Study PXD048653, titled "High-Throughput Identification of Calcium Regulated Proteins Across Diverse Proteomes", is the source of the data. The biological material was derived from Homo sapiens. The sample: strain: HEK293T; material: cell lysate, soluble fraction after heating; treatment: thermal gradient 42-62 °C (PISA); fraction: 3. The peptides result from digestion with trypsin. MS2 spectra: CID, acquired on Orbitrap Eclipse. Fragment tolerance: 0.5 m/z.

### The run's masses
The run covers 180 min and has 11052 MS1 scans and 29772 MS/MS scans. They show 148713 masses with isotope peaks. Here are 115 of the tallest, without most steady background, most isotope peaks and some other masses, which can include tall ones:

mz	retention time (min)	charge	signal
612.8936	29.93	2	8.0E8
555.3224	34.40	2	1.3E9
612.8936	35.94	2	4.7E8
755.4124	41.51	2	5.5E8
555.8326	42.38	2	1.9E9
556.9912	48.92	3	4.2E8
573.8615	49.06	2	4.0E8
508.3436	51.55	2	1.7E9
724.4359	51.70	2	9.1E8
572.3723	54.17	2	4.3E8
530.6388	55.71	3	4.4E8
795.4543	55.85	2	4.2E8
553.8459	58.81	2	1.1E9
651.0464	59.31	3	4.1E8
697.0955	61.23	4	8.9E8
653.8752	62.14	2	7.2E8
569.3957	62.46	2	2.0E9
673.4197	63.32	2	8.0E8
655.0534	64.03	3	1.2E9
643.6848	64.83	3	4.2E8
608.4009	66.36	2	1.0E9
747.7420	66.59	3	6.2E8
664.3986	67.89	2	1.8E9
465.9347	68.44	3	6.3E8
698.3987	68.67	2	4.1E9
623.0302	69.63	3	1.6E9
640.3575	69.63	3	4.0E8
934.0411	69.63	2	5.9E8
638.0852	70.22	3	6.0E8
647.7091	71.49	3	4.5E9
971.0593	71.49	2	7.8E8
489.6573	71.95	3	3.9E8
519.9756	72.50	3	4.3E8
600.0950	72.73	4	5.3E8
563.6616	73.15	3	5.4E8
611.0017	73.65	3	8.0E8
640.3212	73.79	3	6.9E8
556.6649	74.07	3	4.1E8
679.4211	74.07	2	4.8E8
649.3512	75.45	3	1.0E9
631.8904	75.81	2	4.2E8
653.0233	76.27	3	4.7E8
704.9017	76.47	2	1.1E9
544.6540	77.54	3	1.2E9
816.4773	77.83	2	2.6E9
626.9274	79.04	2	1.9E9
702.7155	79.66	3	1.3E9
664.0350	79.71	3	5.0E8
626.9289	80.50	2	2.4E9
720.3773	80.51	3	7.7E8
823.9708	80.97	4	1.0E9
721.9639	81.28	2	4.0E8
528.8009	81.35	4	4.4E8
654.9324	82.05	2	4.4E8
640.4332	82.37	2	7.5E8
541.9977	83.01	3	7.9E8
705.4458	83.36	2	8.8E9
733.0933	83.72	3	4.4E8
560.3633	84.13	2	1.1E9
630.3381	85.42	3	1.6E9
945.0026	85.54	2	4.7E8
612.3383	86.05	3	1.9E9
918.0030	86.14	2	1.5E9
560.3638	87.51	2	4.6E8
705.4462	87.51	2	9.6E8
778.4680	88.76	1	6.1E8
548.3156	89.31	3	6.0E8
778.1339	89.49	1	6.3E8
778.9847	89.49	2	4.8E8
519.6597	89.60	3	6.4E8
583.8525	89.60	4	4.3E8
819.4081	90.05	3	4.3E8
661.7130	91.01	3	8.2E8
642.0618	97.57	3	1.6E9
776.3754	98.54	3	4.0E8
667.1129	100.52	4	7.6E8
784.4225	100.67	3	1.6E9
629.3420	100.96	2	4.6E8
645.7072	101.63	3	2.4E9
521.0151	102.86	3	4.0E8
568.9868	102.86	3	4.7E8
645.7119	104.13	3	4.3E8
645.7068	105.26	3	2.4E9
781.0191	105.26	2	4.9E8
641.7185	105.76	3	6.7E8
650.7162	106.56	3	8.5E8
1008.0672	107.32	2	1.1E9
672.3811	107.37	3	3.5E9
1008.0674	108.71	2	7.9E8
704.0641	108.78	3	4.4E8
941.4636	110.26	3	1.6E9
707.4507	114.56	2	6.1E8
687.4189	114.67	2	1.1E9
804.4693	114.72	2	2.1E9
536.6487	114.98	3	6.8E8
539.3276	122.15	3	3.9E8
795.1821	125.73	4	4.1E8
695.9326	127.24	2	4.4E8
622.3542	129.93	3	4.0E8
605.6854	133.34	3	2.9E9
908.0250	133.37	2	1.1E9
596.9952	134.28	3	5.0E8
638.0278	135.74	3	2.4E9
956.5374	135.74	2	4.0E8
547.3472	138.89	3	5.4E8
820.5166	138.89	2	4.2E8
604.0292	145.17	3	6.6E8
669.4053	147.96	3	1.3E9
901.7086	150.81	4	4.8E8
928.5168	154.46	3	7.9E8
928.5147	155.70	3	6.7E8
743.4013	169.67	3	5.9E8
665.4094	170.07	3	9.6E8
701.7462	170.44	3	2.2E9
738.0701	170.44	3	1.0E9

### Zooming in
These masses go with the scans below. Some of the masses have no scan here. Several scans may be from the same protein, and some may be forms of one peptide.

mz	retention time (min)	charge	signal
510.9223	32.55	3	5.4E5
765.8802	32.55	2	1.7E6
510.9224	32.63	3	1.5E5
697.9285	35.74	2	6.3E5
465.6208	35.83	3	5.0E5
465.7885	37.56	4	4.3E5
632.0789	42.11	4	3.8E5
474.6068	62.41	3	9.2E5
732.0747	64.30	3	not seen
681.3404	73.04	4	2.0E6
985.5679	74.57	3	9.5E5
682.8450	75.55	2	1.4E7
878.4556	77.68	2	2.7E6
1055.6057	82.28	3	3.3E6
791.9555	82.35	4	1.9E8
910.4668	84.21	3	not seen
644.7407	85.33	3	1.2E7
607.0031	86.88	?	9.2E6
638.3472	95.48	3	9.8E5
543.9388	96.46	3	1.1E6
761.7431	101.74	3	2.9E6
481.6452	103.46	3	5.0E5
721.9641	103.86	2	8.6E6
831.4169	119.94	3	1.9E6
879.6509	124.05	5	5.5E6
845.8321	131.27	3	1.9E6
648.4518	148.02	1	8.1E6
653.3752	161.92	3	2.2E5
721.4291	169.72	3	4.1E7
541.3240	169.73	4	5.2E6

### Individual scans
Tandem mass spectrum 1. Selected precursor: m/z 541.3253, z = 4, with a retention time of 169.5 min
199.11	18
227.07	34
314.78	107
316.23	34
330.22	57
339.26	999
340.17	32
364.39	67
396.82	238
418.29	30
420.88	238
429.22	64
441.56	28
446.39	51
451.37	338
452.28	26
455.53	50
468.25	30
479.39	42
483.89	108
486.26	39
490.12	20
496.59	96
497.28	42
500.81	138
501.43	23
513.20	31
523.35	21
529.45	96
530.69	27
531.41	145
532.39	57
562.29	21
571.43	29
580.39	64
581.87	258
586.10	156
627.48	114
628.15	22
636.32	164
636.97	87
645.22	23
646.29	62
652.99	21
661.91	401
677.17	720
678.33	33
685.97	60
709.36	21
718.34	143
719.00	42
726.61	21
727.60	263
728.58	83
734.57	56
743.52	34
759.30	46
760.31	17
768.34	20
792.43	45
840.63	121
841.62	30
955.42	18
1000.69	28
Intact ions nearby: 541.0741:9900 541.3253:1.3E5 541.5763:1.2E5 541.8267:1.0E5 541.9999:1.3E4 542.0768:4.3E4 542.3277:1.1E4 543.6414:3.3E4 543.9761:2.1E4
Shortlist:
  (+304.21)-ILPVLC(+57.02)GLTVDPEK(+304.21) (confidence 99%)
Assigned peaks: 314.78 = b3(2+), 339.26 = y3(2+), 396.82 = y4(2+), 418.29 = b1, 420.88 = b5(2+), 451.37 = y1, 452.28 = y1 isotope, 500.81 = b6(2+), 529.45 = b7(2+), 531.41 = b2, 532.39 = b2 isotope, 580.39 = y2, 581.87 = y8(2+), 586.10 = b8(2+), 627.48 = b9-H2O(2+), 636.32 = b9(2+), 661.91 = y9(2+), 677.17 = b10-H2O(2+), 685.97 = b10(2+), 718.34 = y10(2+), 727.60 = b4, 728.58 = b4 isotope, 743.52 = b11(2+), 792.43 = y4, 840.63 = b5, 841.62 = b5 isotope, 1000.69 = b6

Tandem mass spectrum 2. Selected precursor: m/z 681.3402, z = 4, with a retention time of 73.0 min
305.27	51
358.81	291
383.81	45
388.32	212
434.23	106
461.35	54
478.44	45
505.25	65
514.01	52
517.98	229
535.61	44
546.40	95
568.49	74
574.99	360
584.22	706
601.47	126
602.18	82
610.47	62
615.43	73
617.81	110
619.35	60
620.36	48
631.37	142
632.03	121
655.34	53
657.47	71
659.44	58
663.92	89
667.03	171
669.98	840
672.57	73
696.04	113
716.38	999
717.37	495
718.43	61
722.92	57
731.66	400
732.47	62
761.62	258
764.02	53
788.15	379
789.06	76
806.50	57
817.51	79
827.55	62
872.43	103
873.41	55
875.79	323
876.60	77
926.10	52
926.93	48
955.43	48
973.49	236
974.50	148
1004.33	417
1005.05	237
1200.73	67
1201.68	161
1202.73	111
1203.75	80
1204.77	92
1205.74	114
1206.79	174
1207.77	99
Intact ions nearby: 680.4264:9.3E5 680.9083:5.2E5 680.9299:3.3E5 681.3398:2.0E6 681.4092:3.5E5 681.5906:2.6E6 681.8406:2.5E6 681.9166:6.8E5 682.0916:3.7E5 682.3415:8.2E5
Shortlist:
  IC(+57.02)ANHYITPMMELK(+304.21)PNAGSDR (confidence 99%)
Assigned peaks: 358.81 = y7(2+), 434.23 = y4, 505.25 = y5, 574.99 = y8(2+), 584.22 = y13(3+), 601.47 = b10(2+), 617.81 = y14(3+), 619.35 = y6, 631.37 = y9(2+), 667.03 = b11(2+), 669.98 = b14(3+), 696.04 = y10(2+), 716.38 = y7, 717.37 = y7 isotope, 731.66 = b12(2+), 761.62 = y11(2+), 788.15 = b13(2+), 872.43 = b7, 873.41 = b7 isotope, 875.79 = y13(2+), 926.10 = y14(2+), 955.43 = b8-H2O, 973.49 = b8, 974.50 = b8 isotope, 1004.33 = b14(2+), 1201.68 = b10, 1202.73 = b10 isotope

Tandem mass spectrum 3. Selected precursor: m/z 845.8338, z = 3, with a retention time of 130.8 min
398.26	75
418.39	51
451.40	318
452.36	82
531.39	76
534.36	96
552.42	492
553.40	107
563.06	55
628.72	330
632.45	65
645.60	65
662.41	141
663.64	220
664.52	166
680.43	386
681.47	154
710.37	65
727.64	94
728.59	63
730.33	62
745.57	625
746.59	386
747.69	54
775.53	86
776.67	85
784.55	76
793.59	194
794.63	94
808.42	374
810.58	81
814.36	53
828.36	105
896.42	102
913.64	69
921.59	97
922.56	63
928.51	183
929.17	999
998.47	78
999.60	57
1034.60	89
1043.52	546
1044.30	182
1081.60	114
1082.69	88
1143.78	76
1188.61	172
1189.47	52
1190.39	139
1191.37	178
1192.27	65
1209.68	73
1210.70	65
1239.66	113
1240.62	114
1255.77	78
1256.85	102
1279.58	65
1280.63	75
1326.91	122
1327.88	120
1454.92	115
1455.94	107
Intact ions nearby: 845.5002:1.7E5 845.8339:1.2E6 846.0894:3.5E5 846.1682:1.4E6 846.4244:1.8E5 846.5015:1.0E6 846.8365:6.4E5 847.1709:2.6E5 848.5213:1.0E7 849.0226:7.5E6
Shortlist:
  (+304.21)-IITIPATQLAQC(+57.02)QLQTK(+304.21) (confidence 99%)
Assigned peaks: 418.39 = b1, 451.40 = y1, 452.36 = y1 isotope, 531.39 = b2, 534.36 = y2-H2O, 552.42 = y2, 553.40 = y2 isotope, 563.06 = b8-H2O(2+), 628.72 = b9(2+), 632.45 = b3, 680.43 = y3, 681.47 = y3 isotope, 727.64 = b4-H2O, 745.57 = b4, 746.59 = b4 isotope, 775.53 = y4-H2O, 793.59 = y4, 794.63 = y4 isotope, 808.42 = b12(2+), 896.42 = y13(2+), 913.64 = b6, 921.59 = y5, 922.56 = y5 isotope, 928.51 = b14(2+), 1043.52 = b16(2+), 1081.60 = y6, 1082.69 = y6 isotope, 1209.68 = y7, 1210.70 = y7 isotope, 1255.77 = b9, 1280.63 = y8, 1326.91 = b10, 1327.88 = b10 isotope, 1454.92 = b11, 1455.94 = b11 isotope

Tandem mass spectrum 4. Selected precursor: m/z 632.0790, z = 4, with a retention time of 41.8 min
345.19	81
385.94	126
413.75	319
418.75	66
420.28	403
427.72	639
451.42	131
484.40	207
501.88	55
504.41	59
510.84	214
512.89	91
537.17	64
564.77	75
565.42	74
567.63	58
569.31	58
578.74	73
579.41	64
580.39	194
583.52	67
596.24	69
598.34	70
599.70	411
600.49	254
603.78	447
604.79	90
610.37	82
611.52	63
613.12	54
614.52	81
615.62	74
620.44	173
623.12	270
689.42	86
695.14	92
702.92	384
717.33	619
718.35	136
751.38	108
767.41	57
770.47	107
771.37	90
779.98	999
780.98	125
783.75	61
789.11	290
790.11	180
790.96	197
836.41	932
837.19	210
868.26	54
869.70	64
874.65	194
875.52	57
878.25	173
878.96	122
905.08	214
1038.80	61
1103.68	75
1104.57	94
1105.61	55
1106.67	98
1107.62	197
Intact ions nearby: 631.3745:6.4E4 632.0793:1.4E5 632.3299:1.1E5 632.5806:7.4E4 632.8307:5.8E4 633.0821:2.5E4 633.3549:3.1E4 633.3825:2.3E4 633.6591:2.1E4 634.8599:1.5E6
Shortlist:
  (+304.21)-DC(+57.02)HHLGIQNNFDYK(+304.21)R (confidence 99%)
Assigned peaks: 385.94 = y3(2+), 420.28 = b1, 427.72 = b4(2+), 484.40 = b5(2+), 512.89 = b6(2+), 569.31 = b7(2+), 580.39 = b2, 603.78 = y12(3+), 689.42 = a3, 695.14 = y8(2+), 702.92 = y14(3+), 717.33 = b3, 718.35 = b3 isotope, 751.38 = y9(2+), 770.47 = y3, 779.98 = y10(2+), 836.41 = y11(2+) or b4-H2O, 905.08 = y12(2+)

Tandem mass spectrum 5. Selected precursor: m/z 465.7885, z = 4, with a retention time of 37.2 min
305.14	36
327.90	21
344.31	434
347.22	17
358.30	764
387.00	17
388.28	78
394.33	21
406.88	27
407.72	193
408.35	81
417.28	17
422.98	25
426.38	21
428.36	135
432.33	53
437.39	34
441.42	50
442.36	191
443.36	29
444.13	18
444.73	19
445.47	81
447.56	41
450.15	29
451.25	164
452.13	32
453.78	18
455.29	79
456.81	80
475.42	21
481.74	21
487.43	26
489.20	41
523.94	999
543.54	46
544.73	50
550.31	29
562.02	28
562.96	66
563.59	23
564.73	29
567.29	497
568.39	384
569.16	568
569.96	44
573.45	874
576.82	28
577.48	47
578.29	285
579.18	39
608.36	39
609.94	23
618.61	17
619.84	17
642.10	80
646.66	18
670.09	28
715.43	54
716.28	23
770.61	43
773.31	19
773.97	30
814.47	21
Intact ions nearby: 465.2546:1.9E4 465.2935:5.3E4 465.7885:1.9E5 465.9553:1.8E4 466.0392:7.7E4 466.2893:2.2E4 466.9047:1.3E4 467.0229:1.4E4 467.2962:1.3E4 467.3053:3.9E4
Shortlist:
  (+304.21)-C(+57.02)IHVYK(+304.21)K(+304.21) (confidence 99%)
Assigned peaks: 358.30 = b3(2+), 407.72 = b4(2+), 428.36 = y5(3+), 442.36 = y2(2+), 451.25 = y1, 452.13 = y1 isotope, 523.94 = y3(2+), 550.31 = a2, 573.45 = y4(2+), 578.29 = b2, 579.18 = b2 isotope, 642.10 = y5(2+), 715.43 = b3, 716.28 = b3 isotope, 814.47 = b4

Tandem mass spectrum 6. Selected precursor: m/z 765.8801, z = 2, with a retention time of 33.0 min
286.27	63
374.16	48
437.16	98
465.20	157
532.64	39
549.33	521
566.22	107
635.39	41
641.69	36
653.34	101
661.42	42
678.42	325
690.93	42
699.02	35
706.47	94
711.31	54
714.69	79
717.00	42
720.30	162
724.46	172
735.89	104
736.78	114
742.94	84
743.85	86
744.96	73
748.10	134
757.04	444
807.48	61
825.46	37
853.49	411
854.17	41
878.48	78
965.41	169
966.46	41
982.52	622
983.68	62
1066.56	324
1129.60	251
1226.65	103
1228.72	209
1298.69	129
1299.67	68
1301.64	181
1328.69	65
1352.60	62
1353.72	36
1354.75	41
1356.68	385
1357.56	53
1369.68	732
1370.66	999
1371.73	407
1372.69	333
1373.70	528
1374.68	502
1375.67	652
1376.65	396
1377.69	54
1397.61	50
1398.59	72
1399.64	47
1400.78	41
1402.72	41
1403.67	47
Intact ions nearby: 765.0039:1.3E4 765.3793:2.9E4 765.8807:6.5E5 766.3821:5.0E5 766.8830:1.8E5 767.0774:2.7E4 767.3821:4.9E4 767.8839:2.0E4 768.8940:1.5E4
Shortlist:
  (+304.21)-C(+57.02)TSAEEFVQR (confidence 99%)
Assigned peaks: 286.27 = y2-NH3, 437.16 = a1, 465.20 = b1, 549.33 = y4, 566.22 = b2, 635.39 = b3-H2O, 653.34 = b3, 661.42 = y5-NH3, 678.42 = y5, 706.47 = b4-H2O, 724.46 = b4, 757.04 = prec-H2O(2+), 807.48 = y6, 825.46 = a5, 853.49 = b5, 878.48 = y7, 965.41 = y8, 966.46 = y8 isotope, 982.52 = b6, 983.68 = b6 isotope, 1066.56 = y9, 1129.60 = b7, 1228.72 = b8, 1328.69 = a9, 1356.68 = b9, 1357.56 = b9 isotope

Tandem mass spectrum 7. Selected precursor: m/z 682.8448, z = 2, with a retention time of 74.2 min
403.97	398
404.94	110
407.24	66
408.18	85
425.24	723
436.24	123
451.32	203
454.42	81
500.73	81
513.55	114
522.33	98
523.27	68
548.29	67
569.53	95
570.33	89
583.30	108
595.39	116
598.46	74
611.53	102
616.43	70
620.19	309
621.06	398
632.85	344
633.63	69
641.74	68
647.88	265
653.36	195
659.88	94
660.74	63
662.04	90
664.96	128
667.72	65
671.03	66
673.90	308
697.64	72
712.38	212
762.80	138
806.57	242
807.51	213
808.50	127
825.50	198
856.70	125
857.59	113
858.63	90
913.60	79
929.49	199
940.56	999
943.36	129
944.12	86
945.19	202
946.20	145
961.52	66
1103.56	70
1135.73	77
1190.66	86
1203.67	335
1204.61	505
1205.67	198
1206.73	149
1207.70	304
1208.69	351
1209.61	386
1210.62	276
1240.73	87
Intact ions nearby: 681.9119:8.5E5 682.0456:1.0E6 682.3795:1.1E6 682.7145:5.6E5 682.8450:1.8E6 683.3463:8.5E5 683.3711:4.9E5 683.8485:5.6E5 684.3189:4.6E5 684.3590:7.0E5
Shortlist:
  (+304.21)-MFEIDYSR (confidence 99%)
Assigned peaks: 407.24 = y3-H2O, 408.18 = y3-NH3 or a1, 425.24 = y3, 436.24 = b1, 583.30 = b2, 653.36 = y5, 673.90 = prec-H2O(2+), 712.38 = b3, 825.50 = b4, 929.49 = y7, 940.56 = b5, 1103.56 = b6, 1190.66 = b7

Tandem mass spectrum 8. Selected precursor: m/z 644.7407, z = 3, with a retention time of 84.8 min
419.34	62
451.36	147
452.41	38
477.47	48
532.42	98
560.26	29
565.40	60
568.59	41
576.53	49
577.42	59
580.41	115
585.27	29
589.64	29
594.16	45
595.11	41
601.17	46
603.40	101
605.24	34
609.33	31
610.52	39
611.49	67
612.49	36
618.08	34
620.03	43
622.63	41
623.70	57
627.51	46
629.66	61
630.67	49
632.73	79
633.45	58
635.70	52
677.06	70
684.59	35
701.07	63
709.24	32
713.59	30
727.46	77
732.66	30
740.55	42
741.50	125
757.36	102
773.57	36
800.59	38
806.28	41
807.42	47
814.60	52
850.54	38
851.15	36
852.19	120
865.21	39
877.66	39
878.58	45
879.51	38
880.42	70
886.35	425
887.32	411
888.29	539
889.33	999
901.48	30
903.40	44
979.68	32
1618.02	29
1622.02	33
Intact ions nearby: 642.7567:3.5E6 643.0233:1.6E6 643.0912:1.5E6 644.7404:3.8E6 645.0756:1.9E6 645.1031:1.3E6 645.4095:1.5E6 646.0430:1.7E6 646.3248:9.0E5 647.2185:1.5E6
Shortlist:
  (+304.21)-NIIQK(+304.21)FEK(+304.21) (confidence 99%)
Assigned peaks: 419.34 = b1, 451.36 = y1, 452.41 = y1 isotope, 532.42 = b2, 580.41 = y2, 603.40 = b5(2+), 627.51 = b3-H2O, 677.06 = b6(2+), 701.07 = y6(2+), 727.46 = y3, 741.50 = b7(2+), 757.36 = y7(2+), 773.57 = b4

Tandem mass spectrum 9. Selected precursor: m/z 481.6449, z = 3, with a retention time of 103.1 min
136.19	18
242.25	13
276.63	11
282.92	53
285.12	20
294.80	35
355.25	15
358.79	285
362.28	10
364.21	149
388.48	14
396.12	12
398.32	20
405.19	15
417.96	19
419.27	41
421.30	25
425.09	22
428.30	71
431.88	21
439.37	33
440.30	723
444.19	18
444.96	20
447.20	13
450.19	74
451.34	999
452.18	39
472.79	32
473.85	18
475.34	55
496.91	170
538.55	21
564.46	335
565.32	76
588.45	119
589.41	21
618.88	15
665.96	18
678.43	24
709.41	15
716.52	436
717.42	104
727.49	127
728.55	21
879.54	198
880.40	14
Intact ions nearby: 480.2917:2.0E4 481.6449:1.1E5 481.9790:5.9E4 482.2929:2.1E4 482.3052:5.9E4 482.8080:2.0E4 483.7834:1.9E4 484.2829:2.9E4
Shortlist:
  (+304.21)-GIIQYLK(+304.21) (confidence 99%)
Assigned peaks: 282.92 = y2(2+), 358.79 = b4(2+), 362.28 = b1, 364.21 = y3(2+), 428.30 = y4(2+), 440.30 = b5(2+), 451.34 = y1, 452.18 = y1 isotope, 475.34 = b2, 496.91 = b6(2+), 564.46 = y2, 565.32 = y2 isotope, 588.45 = b3, 589.41 = b3 isotope, 716.52 = b4, 717.42 = b4 isotope, 727.49 = y3, 728.55 = y3 isotope, 879.54 = b5, 880.40 = b5 isotope

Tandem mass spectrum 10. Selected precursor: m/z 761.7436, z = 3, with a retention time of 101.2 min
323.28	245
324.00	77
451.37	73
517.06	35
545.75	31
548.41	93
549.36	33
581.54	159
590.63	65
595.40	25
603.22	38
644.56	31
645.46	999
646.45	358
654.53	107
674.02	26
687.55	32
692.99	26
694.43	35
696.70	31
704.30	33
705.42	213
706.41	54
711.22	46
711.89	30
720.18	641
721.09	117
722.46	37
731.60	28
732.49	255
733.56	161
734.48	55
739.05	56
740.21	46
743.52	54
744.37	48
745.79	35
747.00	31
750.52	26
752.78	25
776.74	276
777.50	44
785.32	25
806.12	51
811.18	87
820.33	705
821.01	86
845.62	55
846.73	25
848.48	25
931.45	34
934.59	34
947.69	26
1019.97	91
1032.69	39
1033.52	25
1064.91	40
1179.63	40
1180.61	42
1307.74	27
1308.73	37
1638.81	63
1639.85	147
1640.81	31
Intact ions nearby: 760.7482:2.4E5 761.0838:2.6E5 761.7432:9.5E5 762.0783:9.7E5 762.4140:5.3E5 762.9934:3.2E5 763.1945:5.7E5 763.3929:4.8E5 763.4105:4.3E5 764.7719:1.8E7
Shortlist:
  (+304.21)-DSPTPETFQMLSPPK(+304.21) (confidence 99%)
Assigned peaks: 323.28 = y3(2+), 451.37 = y1, 548.41 = y2, 549.36 = y2 isotope, 581.54 = b8-H2O(2+), 645.46 = y3, 646.45 = y3 isotope, 654.53 = b9(2+), 705.42 = b4, 706.41 = b4 isotope, 720.18 = b10(2+), 732.49 = y4, 776.74 = b11(2+), 811.18 = b12-H2O(2+), 820.33 = b12(2+), 845.62 = y5, 846.73 = y5 isotope, 931.45 = b6, 1032.69 = b7, 1033.52 = b7 isotope, 1179.63 = b8, 1307.74 = b9, 1638.81 = b12

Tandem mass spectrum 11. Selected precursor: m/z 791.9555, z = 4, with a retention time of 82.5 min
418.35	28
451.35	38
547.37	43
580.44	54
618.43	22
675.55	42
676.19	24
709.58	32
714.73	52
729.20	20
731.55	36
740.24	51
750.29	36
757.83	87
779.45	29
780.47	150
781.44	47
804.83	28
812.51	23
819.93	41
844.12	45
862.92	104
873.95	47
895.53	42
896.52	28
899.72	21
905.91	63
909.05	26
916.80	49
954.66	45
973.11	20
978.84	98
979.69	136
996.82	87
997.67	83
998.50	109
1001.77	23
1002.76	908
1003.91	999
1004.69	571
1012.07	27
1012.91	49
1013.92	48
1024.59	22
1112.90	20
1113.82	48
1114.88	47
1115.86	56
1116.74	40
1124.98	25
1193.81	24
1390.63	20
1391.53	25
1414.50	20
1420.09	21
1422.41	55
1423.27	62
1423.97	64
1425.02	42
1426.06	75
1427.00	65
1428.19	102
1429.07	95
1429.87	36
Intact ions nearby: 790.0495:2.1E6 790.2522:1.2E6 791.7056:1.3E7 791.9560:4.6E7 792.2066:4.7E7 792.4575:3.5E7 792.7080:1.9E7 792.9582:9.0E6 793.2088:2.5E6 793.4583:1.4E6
Shortlist:
  (+304.21)-LEALSVK(+304.21)EETK(+304.21)EDAEEK(+304.21) (confidence 99%)
Assigned peaks: 418.35 = b1, 451.35 = y1, 547.37 = b2, 580.44 = y2, 618.43 = b3, 709.58 = y3, 731.55 = b4, 757.83 = b12(3+), 779.45 = y8(2+), 780.47 = y4, 781.44 = y4 isotope, 862.92 = b15(3+), 895.53 = y5, 896.52 = y5 isotope, 1024.59 = y6

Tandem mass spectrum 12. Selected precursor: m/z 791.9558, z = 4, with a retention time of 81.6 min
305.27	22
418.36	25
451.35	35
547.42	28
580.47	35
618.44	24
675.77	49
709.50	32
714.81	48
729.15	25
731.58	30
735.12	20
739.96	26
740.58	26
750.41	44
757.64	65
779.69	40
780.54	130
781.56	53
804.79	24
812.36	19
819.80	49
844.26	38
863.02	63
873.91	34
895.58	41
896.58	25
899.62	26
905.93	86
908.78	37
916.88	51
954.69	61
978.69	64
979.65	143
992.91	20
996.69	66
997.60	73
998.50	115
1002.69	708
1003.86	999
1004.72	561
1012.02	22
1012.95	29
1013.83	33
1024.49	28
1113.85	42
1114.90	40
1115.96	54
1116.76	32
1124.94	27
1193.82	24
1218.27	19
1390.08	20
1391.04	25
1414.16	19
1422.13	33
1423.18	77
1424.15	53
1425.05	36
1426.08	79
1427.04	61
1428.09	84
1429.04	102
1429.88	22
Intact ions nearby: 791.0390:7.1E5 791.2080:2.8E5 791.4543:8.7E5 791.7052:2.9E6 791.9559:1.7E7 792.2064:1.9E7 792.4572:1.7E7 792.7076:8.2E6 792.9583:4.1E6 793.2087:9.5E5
The same precursor as scan 11. The peaks in common include scan 11's b3, y1, y2, y3, y4, y5, y6 and y8(2+).
Shortlist:
  (+304.21)-LEALSVK(+304.21)EETK(+304.21)EDAEEK(+304.21) (confidence 99%)
Assigned peaks: 418.36 = b1, 451.35 = y1, 547.42 = b2, 580.47 = y2, 618.44 = b3, 709.50 = y3, 739.96 = b8(2+), 779.69 = y8(2+), 780.54 = y4, 781.56 = y4 isotope, 895.58 = y5, 896.58 = y5 isotope, 905.93 = b16(3+), 908.78 = y10(2+), 1024.49 = y6

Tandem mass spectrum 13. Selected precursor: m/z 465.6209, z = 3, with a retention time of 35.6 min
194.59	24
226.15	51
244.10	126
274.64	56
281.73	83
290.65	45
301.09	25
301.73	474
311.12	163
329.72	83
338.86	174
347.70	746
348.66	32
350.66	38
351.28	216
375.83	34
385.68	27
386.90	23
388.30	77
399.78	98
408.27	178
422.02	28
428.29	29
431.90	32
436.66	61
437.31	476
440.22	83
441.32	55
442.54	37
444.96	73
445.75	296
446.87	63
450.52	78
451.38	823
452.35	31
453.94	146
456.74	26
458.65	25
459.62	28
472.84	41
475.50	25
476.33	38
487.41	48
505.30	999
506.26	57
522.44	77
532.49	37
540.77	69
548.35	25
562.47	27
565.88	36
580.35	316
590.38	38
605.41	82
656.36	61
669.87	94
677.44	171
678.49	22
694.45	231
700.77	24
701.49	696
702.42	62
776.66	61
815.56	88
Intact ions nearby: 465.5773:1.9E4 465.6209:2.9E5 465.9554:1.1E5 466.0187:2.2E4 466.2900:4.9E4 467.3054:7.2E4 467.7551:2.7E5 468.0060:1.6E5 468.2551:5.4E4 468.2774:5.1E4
Shortlist:
  (+304.21)-SIPVNEK(+304.21) (confidence 95%)
Assigned peaks: 301.73 = b3(2+), 347.70 = y3(2+), 351.28 = b4(2+), 408.27 = b5(2+), 445.75 = y5(2+), 451.38 = y1, 452.35 = y1 isotope, 472.84 = b6(2+), 505.30 = b2, 506.26 = b2 isotope, 580.35 = y2, 677.44 = y3-NH3, 678.49 = y3-NH3 isotope, 694.45 = y3, 701.49 = b4, 702.42 = b4 isotope, 815.56 = b5

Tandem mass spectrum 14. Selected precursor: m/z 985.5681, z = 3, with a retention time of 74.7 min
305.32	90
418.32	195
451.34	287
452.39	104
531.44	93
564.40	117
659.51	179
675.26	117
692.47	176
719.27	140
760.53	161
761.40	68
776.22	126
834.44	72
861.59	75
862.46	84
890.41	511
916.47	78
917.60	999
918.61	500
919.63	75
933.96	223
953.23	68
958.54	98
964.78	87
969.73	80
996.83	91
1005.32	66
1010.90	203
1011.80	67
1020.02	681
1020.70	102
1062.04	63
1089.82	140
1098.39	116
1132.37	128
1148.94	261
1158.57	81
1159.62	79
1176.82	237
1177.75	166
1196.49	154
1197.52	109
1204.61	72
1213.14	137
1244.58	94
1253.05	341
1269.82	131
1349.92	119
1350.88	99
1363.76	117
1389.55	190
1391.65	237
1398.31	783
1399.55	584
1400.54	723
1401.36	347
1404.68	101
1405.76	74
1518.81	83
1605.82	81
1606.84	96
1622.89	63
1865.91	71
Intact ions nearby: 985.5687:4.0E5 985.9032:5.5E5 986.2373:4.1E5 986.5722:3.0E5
Shortlist:
  (+304.21)-LLQTTNNSPMNSK(+304.21)PQQIK(+304.21) (confidence 99%)
Assigned peaks: 418.32 = b1, 451.34 = y1, 452.39 = y1 isotope, 531.44 = b2, 564.40 = y2, 659.51 = b3, 692.47 = y3, 719.27 = y7(2+), 760.53 = b4, 761.40 = b4 isotope, 776.22 = y8(2+), 861.59 = b5, 890.41 = y10(2+), 917.60 = y5, 918.61 = y5 isotope, 933.96 = y11(2+), 958.54 = b6-NH3, 1020.02 = b13(2+), 1098.39 = y14(2+), 1132.37 = b15(2+), 1148.94 = y15(2+), 1176.82 = b8, 1177.75 = b8 isotope, 1196.49 = b16(2+), 1213.14 = y16(2+), 1253.05 = b17(2+), 1349.92 = y6, 1350.88 = y6 isotope, 1404.68 = b10, 1405.76 = b10 isotope, 1518.81 = b11, 1605.82 = b12, 1606.84 = b12 isotope, 1865.91 = y11

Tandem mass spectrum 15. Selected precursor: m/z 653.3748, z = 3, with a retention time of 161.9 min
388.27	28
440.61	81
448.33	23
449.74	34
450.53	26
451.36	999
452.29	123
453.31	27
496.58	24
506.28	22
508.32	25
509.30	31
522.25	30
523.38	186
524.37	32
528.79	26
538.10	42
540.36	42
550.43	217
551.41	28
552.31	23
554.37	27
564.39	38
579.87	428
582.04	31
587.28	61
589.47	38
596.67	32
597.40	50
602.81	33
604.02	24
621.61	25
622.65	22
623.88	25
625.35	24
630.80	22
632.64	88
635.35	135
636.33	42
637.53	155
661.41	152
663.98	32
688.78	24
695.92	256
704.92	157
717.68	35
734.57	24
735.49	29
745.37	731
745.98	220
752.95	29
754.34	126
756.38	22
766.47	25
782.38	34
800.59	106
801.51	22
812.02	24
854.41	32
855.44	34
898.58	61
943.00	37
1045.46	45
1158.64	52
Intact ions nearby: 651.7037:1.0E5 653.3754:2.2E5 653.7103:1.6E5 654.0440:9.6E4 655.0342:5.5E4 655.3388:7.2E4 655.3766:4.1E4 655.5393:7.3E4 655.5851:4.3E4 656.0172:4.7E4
Shortlist:
  (+304.21)-DTLTYFIYSVK(+304.21) (confidence 99%)
Assigned peaks: 451.36 = y1, 452.29 = y1 isotope, 523.38 = b6(2+), 550.43 = y2, 551.41 = y2 isotope, 579.87 = b7(2+), 637.53 = y3, 661.41 = b8(2+), 695.92 = b9-H2O(2+), 704.92 = b9(2+), 735.49 = b4, 745.37 = b10-H2O(2+), 754.34 = b10(2+), 800.59 = y4, 801.51 = y4 isotope, 898.58 = b5, 1045.46 = b6, 1158.64 = b7

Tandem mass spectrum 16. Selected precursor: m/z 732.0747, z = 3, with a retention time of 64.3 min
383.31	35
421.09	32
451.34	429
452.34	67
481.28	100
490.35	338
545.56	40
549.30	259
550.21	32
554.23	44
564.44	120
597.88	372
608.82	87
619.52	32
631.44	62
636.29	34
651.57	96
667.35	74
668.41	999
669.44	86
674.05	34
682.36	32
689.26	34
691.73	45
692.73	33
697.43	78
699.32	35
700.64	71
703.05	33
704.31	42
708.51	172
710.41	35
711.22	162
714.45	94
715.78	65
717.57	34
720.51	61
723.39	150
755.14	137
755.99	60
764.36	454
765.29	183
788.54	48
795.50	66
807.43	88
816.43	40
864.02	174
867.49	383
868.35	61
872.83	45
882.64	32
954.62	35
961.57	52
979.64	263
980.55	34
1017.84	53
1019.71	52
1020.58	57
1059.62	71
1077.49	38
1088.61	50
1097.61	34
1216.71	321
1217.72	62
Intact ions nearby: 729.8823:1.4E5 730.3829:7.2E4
Shortlist: none found

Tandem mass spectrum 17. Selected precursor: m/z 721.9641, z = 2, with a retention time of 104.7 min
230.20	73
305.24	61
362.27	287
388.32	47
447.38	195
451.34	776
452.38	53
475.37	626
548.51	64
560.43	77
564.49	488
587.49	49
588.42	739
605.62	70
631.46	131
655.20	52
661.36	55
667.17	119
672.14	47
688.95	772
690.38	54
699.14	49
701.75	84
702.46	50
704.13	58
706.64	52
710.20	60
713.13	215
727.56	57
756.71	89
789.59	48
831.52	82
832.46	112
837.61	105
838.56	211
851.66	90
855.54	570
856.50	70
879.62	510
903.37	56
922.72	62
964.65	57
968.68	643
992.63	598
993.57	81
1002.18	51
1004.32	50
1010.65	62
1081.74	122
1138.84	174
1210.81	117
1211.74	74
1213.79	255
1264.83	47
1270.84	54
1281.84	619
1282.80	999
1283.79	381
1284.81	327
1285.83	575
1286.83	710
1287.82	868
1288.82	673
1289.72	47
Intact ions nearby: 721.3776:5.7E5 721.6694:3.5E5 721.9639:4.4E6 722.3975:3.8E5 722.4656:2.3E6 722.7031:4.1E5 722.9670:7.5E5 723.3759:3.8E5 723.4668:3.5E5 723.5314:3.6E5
The same neutral mass as scan 9, in a different charge state, but 2 min later. The peaks in common include that scan's b1, b2, b3, b5, y1, y2 and y3.
Shortlist:
  (+304.21)-GIIQYLK(+304.21) (confidence 99%)
Assigned peaks: 362.27 = b1, 447.38 = a2, 451.34 = y1, 452.38 = y1 isotope, 475.37 = b2, 560.43 = a3, 564.49 = y2, 588.42 = b3, 713.13 = prec-H2O(2+), 727.56 = y3, 838.56 = y4-NH3, 851.66 = a5, 855.54 = y4, 856.50 = y4 isotope, 879.62 = b5, 964.65 = a6, 968.68 = y5, 992.63 = b6, 993.57 = b6 isotope, 1081.74 = y6

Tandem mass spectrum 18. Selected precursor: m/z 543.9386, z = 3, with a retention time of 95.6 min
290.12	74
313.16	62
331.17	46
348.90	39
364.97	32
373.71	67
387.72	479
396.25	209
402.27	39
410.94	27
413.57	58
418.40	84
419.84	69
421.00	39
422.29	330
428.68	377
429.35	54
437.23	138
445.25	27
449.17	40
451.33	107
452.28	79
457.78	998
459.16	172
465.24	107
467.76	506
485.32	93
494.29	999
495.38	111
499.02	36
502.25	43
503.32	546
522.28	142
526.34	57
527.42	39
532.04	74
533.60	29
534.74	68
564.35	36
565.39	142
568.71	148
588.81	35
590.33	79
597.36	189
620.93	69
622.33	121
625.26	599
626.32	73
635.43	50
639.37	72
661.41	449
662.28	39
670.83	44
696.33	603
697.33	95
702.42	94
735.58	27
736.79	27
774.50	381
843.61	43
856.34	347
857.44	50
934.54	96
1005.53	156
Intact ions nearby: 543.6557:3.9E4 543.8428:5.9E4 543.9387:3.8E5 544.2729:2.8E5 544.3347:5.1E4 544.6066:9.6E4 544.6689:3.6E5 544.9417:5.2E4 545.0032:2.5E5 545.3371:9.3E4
Shortlist:
  (+304.21)-IENLC(+57.02)AMGFDR (confidence 99%)
Assigned peaks: 290.12 = y2, 313.16 = y5(2+), 348.90 = y6(2+), 387.72 = b4(2+), 418.40 = b1, 428.68 = y7(2+), 437.23 = y3, 467.76 = b5(2+), 485.32 = y8(2+), 494.29 = y4, 495.38 = y4 isotope, 503.32 = b6(2+), 568.71 = b7(2+), 597.36 = b8(2+), 625.26 = y5, 626.32 = y5 isotope, 661.41 = b3, 662.28 = b3 isotope, 670.83 = b9(2+), 696.33 = y6, 697.33 = y6 isotope, 774.50 = b4, 856.34 = y7, 857.44 = y7 isotope, 934.54 = b5, 1005.53 = b6

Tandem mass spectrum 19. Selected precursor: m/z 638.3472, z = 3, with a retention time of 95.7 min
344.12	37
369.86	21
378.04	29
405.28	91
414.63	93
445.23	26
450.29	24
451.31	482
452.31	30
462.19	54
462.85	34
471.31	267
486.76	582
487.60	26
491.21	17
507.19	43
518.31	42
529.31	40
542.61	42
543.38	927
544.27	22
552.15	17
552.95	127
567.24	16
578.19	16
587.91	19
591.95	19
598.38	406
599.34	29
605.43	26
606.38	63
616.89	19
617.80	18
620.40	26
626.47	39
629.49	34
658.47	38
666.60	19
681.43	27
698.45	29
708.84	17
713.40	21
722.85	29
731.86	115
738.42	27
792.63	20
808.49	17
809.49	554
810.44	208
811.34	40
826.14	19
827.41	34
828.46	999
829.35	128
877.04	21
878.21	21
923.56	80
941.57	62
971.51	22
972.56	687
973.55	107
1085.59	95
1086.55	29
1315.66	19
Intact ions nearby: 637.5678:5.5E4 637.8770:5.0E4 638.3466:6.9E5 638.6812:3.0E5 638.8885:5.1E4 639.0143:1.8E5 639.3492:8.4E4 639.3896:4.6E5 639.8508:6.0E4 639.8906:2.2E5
Shortlist:
  (+304.21)-VNYGAYIN(+0.98)DFK(+304.21) (confidence 99%)
Assigned peaks: 405.28 = b5(2+), 414.63 = y4(2+), 451.31 = y1, 452.31 = y1 isotope, 471.31 = y5(2+), 486.76 = b6(2+), 518.31 = b2, 543.38 = b7(2+), 552.95 = y6(2+), 598.38 = y2, 599.34 = y2 isotope, 658.47 = b9(2+), 681.43 = b3, 698.45 = y9(2+), 713.40 = y3, 722.85 = b10-H2O(2+), 731.86 = b10(2+), 738.42 = b4, 809.49 = b5, 828.46 = y4, 829.35 = y4 isotope, 923.56 = y5-H2O, 941.57 = y5, 972.56 = b6, 973.55 = b6 isotope, 1085.59 = b7, 1315.66 = b9

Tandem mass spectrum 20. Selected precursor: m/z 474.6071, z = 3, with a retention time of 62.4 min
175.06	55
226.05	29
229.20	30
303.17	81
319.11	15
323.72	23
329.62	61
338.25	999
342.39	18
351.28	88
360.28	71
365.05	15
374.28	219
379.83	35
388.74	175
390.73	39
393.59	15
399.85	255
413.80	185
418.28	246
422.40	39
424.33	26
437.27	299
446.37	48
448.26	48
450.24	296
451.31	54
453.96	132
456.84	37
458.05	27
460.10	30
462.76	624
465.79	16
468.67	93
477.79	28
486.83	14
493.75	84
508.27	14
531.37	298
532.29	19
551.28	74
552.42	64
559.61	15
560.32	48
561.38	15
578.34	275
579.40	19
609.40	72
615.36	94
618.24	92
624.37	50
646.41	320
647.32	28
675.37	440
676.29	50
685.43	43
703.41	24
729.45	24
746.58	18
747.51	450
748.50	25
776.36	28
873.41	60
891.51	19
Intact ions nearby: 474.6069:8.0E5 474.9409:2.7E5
Shortlist:
  (+304.21)-IIDTPQFQR (confidence 99%)
Assigned peaks: 175.06 = y1, 303.17 = y2, 338.25 = y5(2+), 374.28 = b4(2+), 388.74 = y6(2+), 413.80 = b5-H2O(2+), 418.28 = b1, 437.27 = y7-H2O(2+), 446.37 = y7(2+), 450.24 = y3, 451.31 = y3 isotope, 468.67 = prec-H2O(3+), 477.79 = b6-H2O(2+), 493.75 = y8-H2O(2+), 531.37 = b2, 532.29 = b2 isotope, 551.28 = b7-H2O(2+), 578.34 = y4, 579.40 = y4 isotope, 615.36 = b8-H2O(2+), 624.37 = b8(2+), 646.41 = b3, 647.32 = b3 isotope, 675.37 = y5, 676.29 = y5 isotope, 729.45 = b4-H2O, 747.51 = b4, 748.50 = b4 isotope, 776.36 = y6, 873.41 = y7-H2O, 891.51 = y7

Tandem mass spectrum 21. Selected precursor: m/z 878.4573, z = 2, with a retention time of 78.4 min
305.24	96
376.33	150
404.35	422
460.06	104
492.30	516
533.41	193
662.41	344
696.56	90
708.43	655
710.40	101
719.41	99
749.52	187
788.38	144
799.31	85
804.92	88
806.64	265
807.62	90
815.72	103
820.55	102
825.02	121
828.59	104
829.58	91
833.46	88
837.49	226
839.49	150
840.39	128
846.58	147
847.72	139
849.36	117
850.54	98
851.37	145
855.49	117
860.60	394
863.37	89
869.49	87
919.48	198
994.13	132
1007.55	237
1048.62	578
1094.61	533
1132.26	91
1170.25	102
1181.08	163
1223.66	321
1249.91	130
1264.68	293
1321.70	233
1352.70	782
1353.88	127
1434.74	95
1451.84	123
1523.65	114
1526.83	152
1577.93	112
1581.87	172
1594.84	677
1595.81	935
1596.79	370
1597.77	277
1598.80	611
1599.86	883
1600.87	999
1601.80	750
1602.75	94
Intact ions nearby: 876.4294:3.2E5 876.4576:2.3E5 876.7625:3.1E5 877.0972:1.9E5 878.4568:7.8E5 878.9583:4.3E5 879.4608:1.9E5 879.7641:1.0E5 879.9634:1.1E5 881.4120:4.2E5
Shortlist:
  (+304.21)-VEESGLESEGIFR (confidence 99%)
Assigned peaks: 305.24 = y2-NH3, 376.33 = a1, 404.35 = b1, 492.30 = y4, 533.41 = b2, 662.41 = b3, 708.43 = y6, 749.52 = b4, 788.38 = b5-H2O, 837.49 = y7, 869.49 = prec-H2O(2+), 919.48 = b6, 1007.55 = y9, 1048.62 = b7, 1094.61 = y10, 1223.66 = y11, 1264.68 = b9, 1321.70 = b10, 1352.70 = y12, 1353.88 = y12 isotope, 1434.74 = b11, 1581.87 = b12

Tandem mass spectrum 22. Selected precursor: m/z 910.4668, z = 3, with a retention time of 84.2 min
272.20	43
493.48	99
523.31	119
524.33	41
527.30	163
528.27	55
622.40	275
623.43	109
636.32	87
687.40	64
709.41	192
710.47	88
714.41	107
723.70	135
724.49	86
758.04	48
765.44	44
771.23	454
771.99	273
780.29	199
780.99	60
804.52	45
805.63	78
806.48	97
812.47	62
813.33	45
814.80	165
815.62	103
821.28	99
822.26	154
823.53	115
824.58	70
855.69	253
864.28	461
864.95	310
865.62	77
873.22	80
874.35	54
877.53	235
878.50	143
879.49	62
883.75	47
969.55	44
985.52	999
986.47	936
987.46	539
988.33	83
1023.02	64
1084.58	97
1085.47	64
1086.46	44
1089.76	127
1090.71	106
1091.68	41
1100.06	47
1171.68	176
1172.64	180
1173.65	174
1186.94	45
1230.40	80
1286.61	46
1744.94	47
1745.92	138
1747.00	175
Shortlist:
  (+304.21)-SMVSPVPSPTGTISVPNSC(+57.02)PASPR (confidence 99%)
Assigned peaks: 272.20 = y2, 493.48 = y9(2+), 523.31 = b2, 524.33 = b2 isotope, 527.30 = y5, 528.27 = y5 isotope, 622.40 = b3, 623.43 = b3 isotope, 687.40 = y6, 709.41 = b4, 710.47 = b4 isotope, 714.41 = b12-H2O(2+), 723.70 = b12(2+), 771.23 = b13-H2O(2+), 780.29 = b13(2+), 806.48 = b5, 821.28 = y16(2+), 823.53 = b14(2+), 855.69 = y17-H2O(2+), 864.28 = y17(2+) or b15-H2O(2+), 873.22 = b15(2+), 877.53 = a6, 969.55 = b17-H2O(2+), 985.52 = y9, 1084.58 = y10, 1085.47 = y10 isotope, 1089.76 = b8, 1090.71 = b8 isotope, 1171.68 = y11, 1744.94 = b15

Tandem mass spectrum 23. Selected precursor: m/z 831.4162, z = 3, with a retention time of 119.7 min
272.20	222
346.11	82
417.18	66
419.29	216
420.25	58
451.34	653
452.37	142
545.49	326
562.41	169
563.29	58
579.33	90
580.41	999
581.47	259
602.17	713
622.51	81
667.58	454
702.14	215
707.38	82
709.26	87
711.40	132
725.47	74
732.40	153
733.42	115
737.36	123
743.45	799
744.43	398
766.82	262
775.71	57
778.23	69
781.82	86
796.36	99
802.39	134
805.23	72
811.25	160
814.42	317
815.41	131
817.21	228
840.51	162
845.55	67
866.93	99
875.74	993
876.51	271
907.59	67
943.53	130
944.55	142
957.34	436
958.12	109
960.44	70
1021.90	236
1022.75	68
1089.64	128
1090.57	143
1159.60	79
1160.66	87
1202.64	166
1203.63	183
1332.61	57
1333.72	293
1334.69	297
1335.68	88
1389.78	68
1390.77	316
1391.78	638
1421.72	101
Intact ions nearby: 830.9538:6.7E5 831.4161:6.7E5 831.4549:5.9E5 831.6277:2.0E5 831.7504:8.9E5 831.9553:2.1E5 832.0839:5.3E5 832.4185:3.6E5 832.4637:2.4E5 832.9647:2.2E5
Shortlist:
  (+304.21)-NPSELDELMSEEAYEK(+304.21) (confidence 99%)
Assigned peaks: 419.29 = b1, 420.25 = b1 isotope, 451.34 = y1, 452.37 = y1 isotope, 545.49 = b7(2+), 562.41 = y2-H2O, 563.29 = y2-H2O isotope, 580.41 = y2, 581.47 = y2 isotope, 602.17 = b8(2+), 667.58 = b9(2+), 702.14 = b10-H2O(2+) or y9(2+), 725.47 = y3-H2O, 732.40 = b4, 743.45 = y3, 744.43 = y3 isotope, 775.71 = b11(2+), 814.42 = y4, 815.41 = y4 isotope, 845.55 = b5, 875.74 = b13(2+), 943.53 = y5, 957.34 = b14(2+), 960.44 = b6, 1021.90 = b15(2+), 1089.64 = b7, 1159.60 = y7, 1202.64 = b8, 1333.72 = b9, 1334.69 = b9 isotope

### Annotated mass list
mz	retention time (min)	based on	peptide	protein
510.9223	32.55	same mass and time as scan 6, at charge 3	(+304.21)-C(+57.02)TSAEEFVQR	DHX16
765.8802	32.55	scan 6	(+304.21)-C(+57.02)TSAEEFVQR	DHX16
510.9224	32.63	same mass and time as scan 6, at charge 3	(+304.21)-C(+57.02)TSAEEFVQR	DHX16
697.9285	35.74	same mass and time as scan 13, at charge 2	(+304.21)-SIPVNEK(+304.21)	SAP30
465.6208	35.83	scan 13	(+304.21)-SIPVNEK(+304.21)	SAP30
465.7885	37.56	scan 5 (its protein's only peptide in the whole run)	(+304.21)-C(+57.02)IHVYK(+304.21)K(+304.21)	MRPL14 (rests on one peptide)
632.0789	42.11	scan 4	(+304.21)-DC(+57.02)HHLGIQNNFDYK(+304.21)R	SAMHD1
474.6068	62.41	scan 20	(+304.21)-IIDTPQFQR	SAMHD1
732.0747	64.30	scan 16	unassigned	-
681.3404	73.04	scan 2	IC(+57.02)ANHYITPMMELK(+304.21)PNAGSDR	RANBP1
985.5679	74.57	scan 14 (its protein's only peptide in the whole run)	(+304.21)-LLQTTNNSPMNSK(+304.21)PQQIK(+304.21)	GTPBP1 (rests on one peptide)
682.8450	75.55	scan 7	(+304.21)-MFEIDYSR	GLB1
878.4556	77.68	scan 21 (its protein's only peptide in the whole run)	(+304.21)-VEESGLESEGIFR	ARHGAP28 (rests on one peptide)
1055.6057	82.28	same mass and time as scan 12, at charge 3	(+304.21)-LEALSVK(+304.21)EETK(+304.21)EDAEEK(+304.21)	RANBP1
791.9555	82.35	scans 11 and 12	(+304.21)-LEALSVK(+304.21)EETK(+304.21)EDAEEK(+304.21)	RANBP1
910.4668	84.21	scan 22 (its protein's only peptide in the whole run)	(+304.21)-SMVSPVPSPTGTISVPNSC(+57.02)PASPR	FOXK1 (rests on one peptide)
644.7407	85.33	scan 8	(+304.21)-NIIQK(+304.21)FEK(+304.21)	GLB1
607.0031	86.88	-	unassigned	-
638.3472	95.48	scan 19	(+304.21)-VNYGAYIN(+0.98)DFK(+304.21)	GLB1
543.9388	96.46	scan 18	(+304.21)-IENLC(+57.02)AMGFDR	UBE2K
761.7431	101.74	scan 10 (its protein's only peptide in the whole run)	(+304.21)-DSPTPETFQMLSPPK(+304.21)	PLOD2 (or a close relative) (rests on one peptide)
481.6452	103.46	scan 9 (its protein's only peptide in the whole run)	(+304.21)-GIIQYLK(+304.21)	ERAP2 (rests on one peptide)
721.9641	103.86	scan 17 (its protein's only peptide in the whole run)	(+304.21)-GIIQYLK(+304.21)	ERAP2 (rests on one peptide)
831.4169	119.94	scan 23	(+304.21)-NPSELDELMSEEAYEK(+304.21)	GCSH
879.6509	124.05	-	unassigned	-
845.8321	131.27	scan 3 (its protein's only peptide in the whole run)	(+304.21)-IITIPATQLAQC(+57.02)QLQTK(+304.21)	ELF2 (rests on one peptide)
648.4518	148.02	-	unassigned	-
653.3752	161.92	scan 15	(+304.21)-DTLTYFIYSVK(+304.21)	SAP30
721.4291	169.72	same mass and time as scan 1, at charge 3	(+304.21)-ILPVLC(+57.02)GLTVDPEK(+304.21)	SCYL1
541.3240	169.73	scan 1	(+304.21)-ILPVLC(+57.02)GLTVDPEK(+304.21)	SCYL1

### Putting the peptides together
- Scans 2, 11 and 12: 2 peptides of Ran-specific GTPase-activating protein (RANBP1, P43487). These scans cover residues 98-118 and 184-200 of its 201 residues.
- Scans 4 and 20: 2 peptides of Deoxynucleoside triphosphate triphosphohydrolase SAMHD1 (SAMHD1, Q9Y3Z3). These scans cover residues 135-143 and 319-333 of its 626 residues.
- Scans 7, 8 and 19: 3 peptides of Beta-galactosidase (GLB1, P16278). These scans cover residues 31-38, 352-359 and 483-493 of its 677 residues.
- Scans 13 and 15: 2 peptides of Histone deacetylase complex subunit SAP30 (SAP30, O75446). These scans cover residues 188-205 of its 220 residues.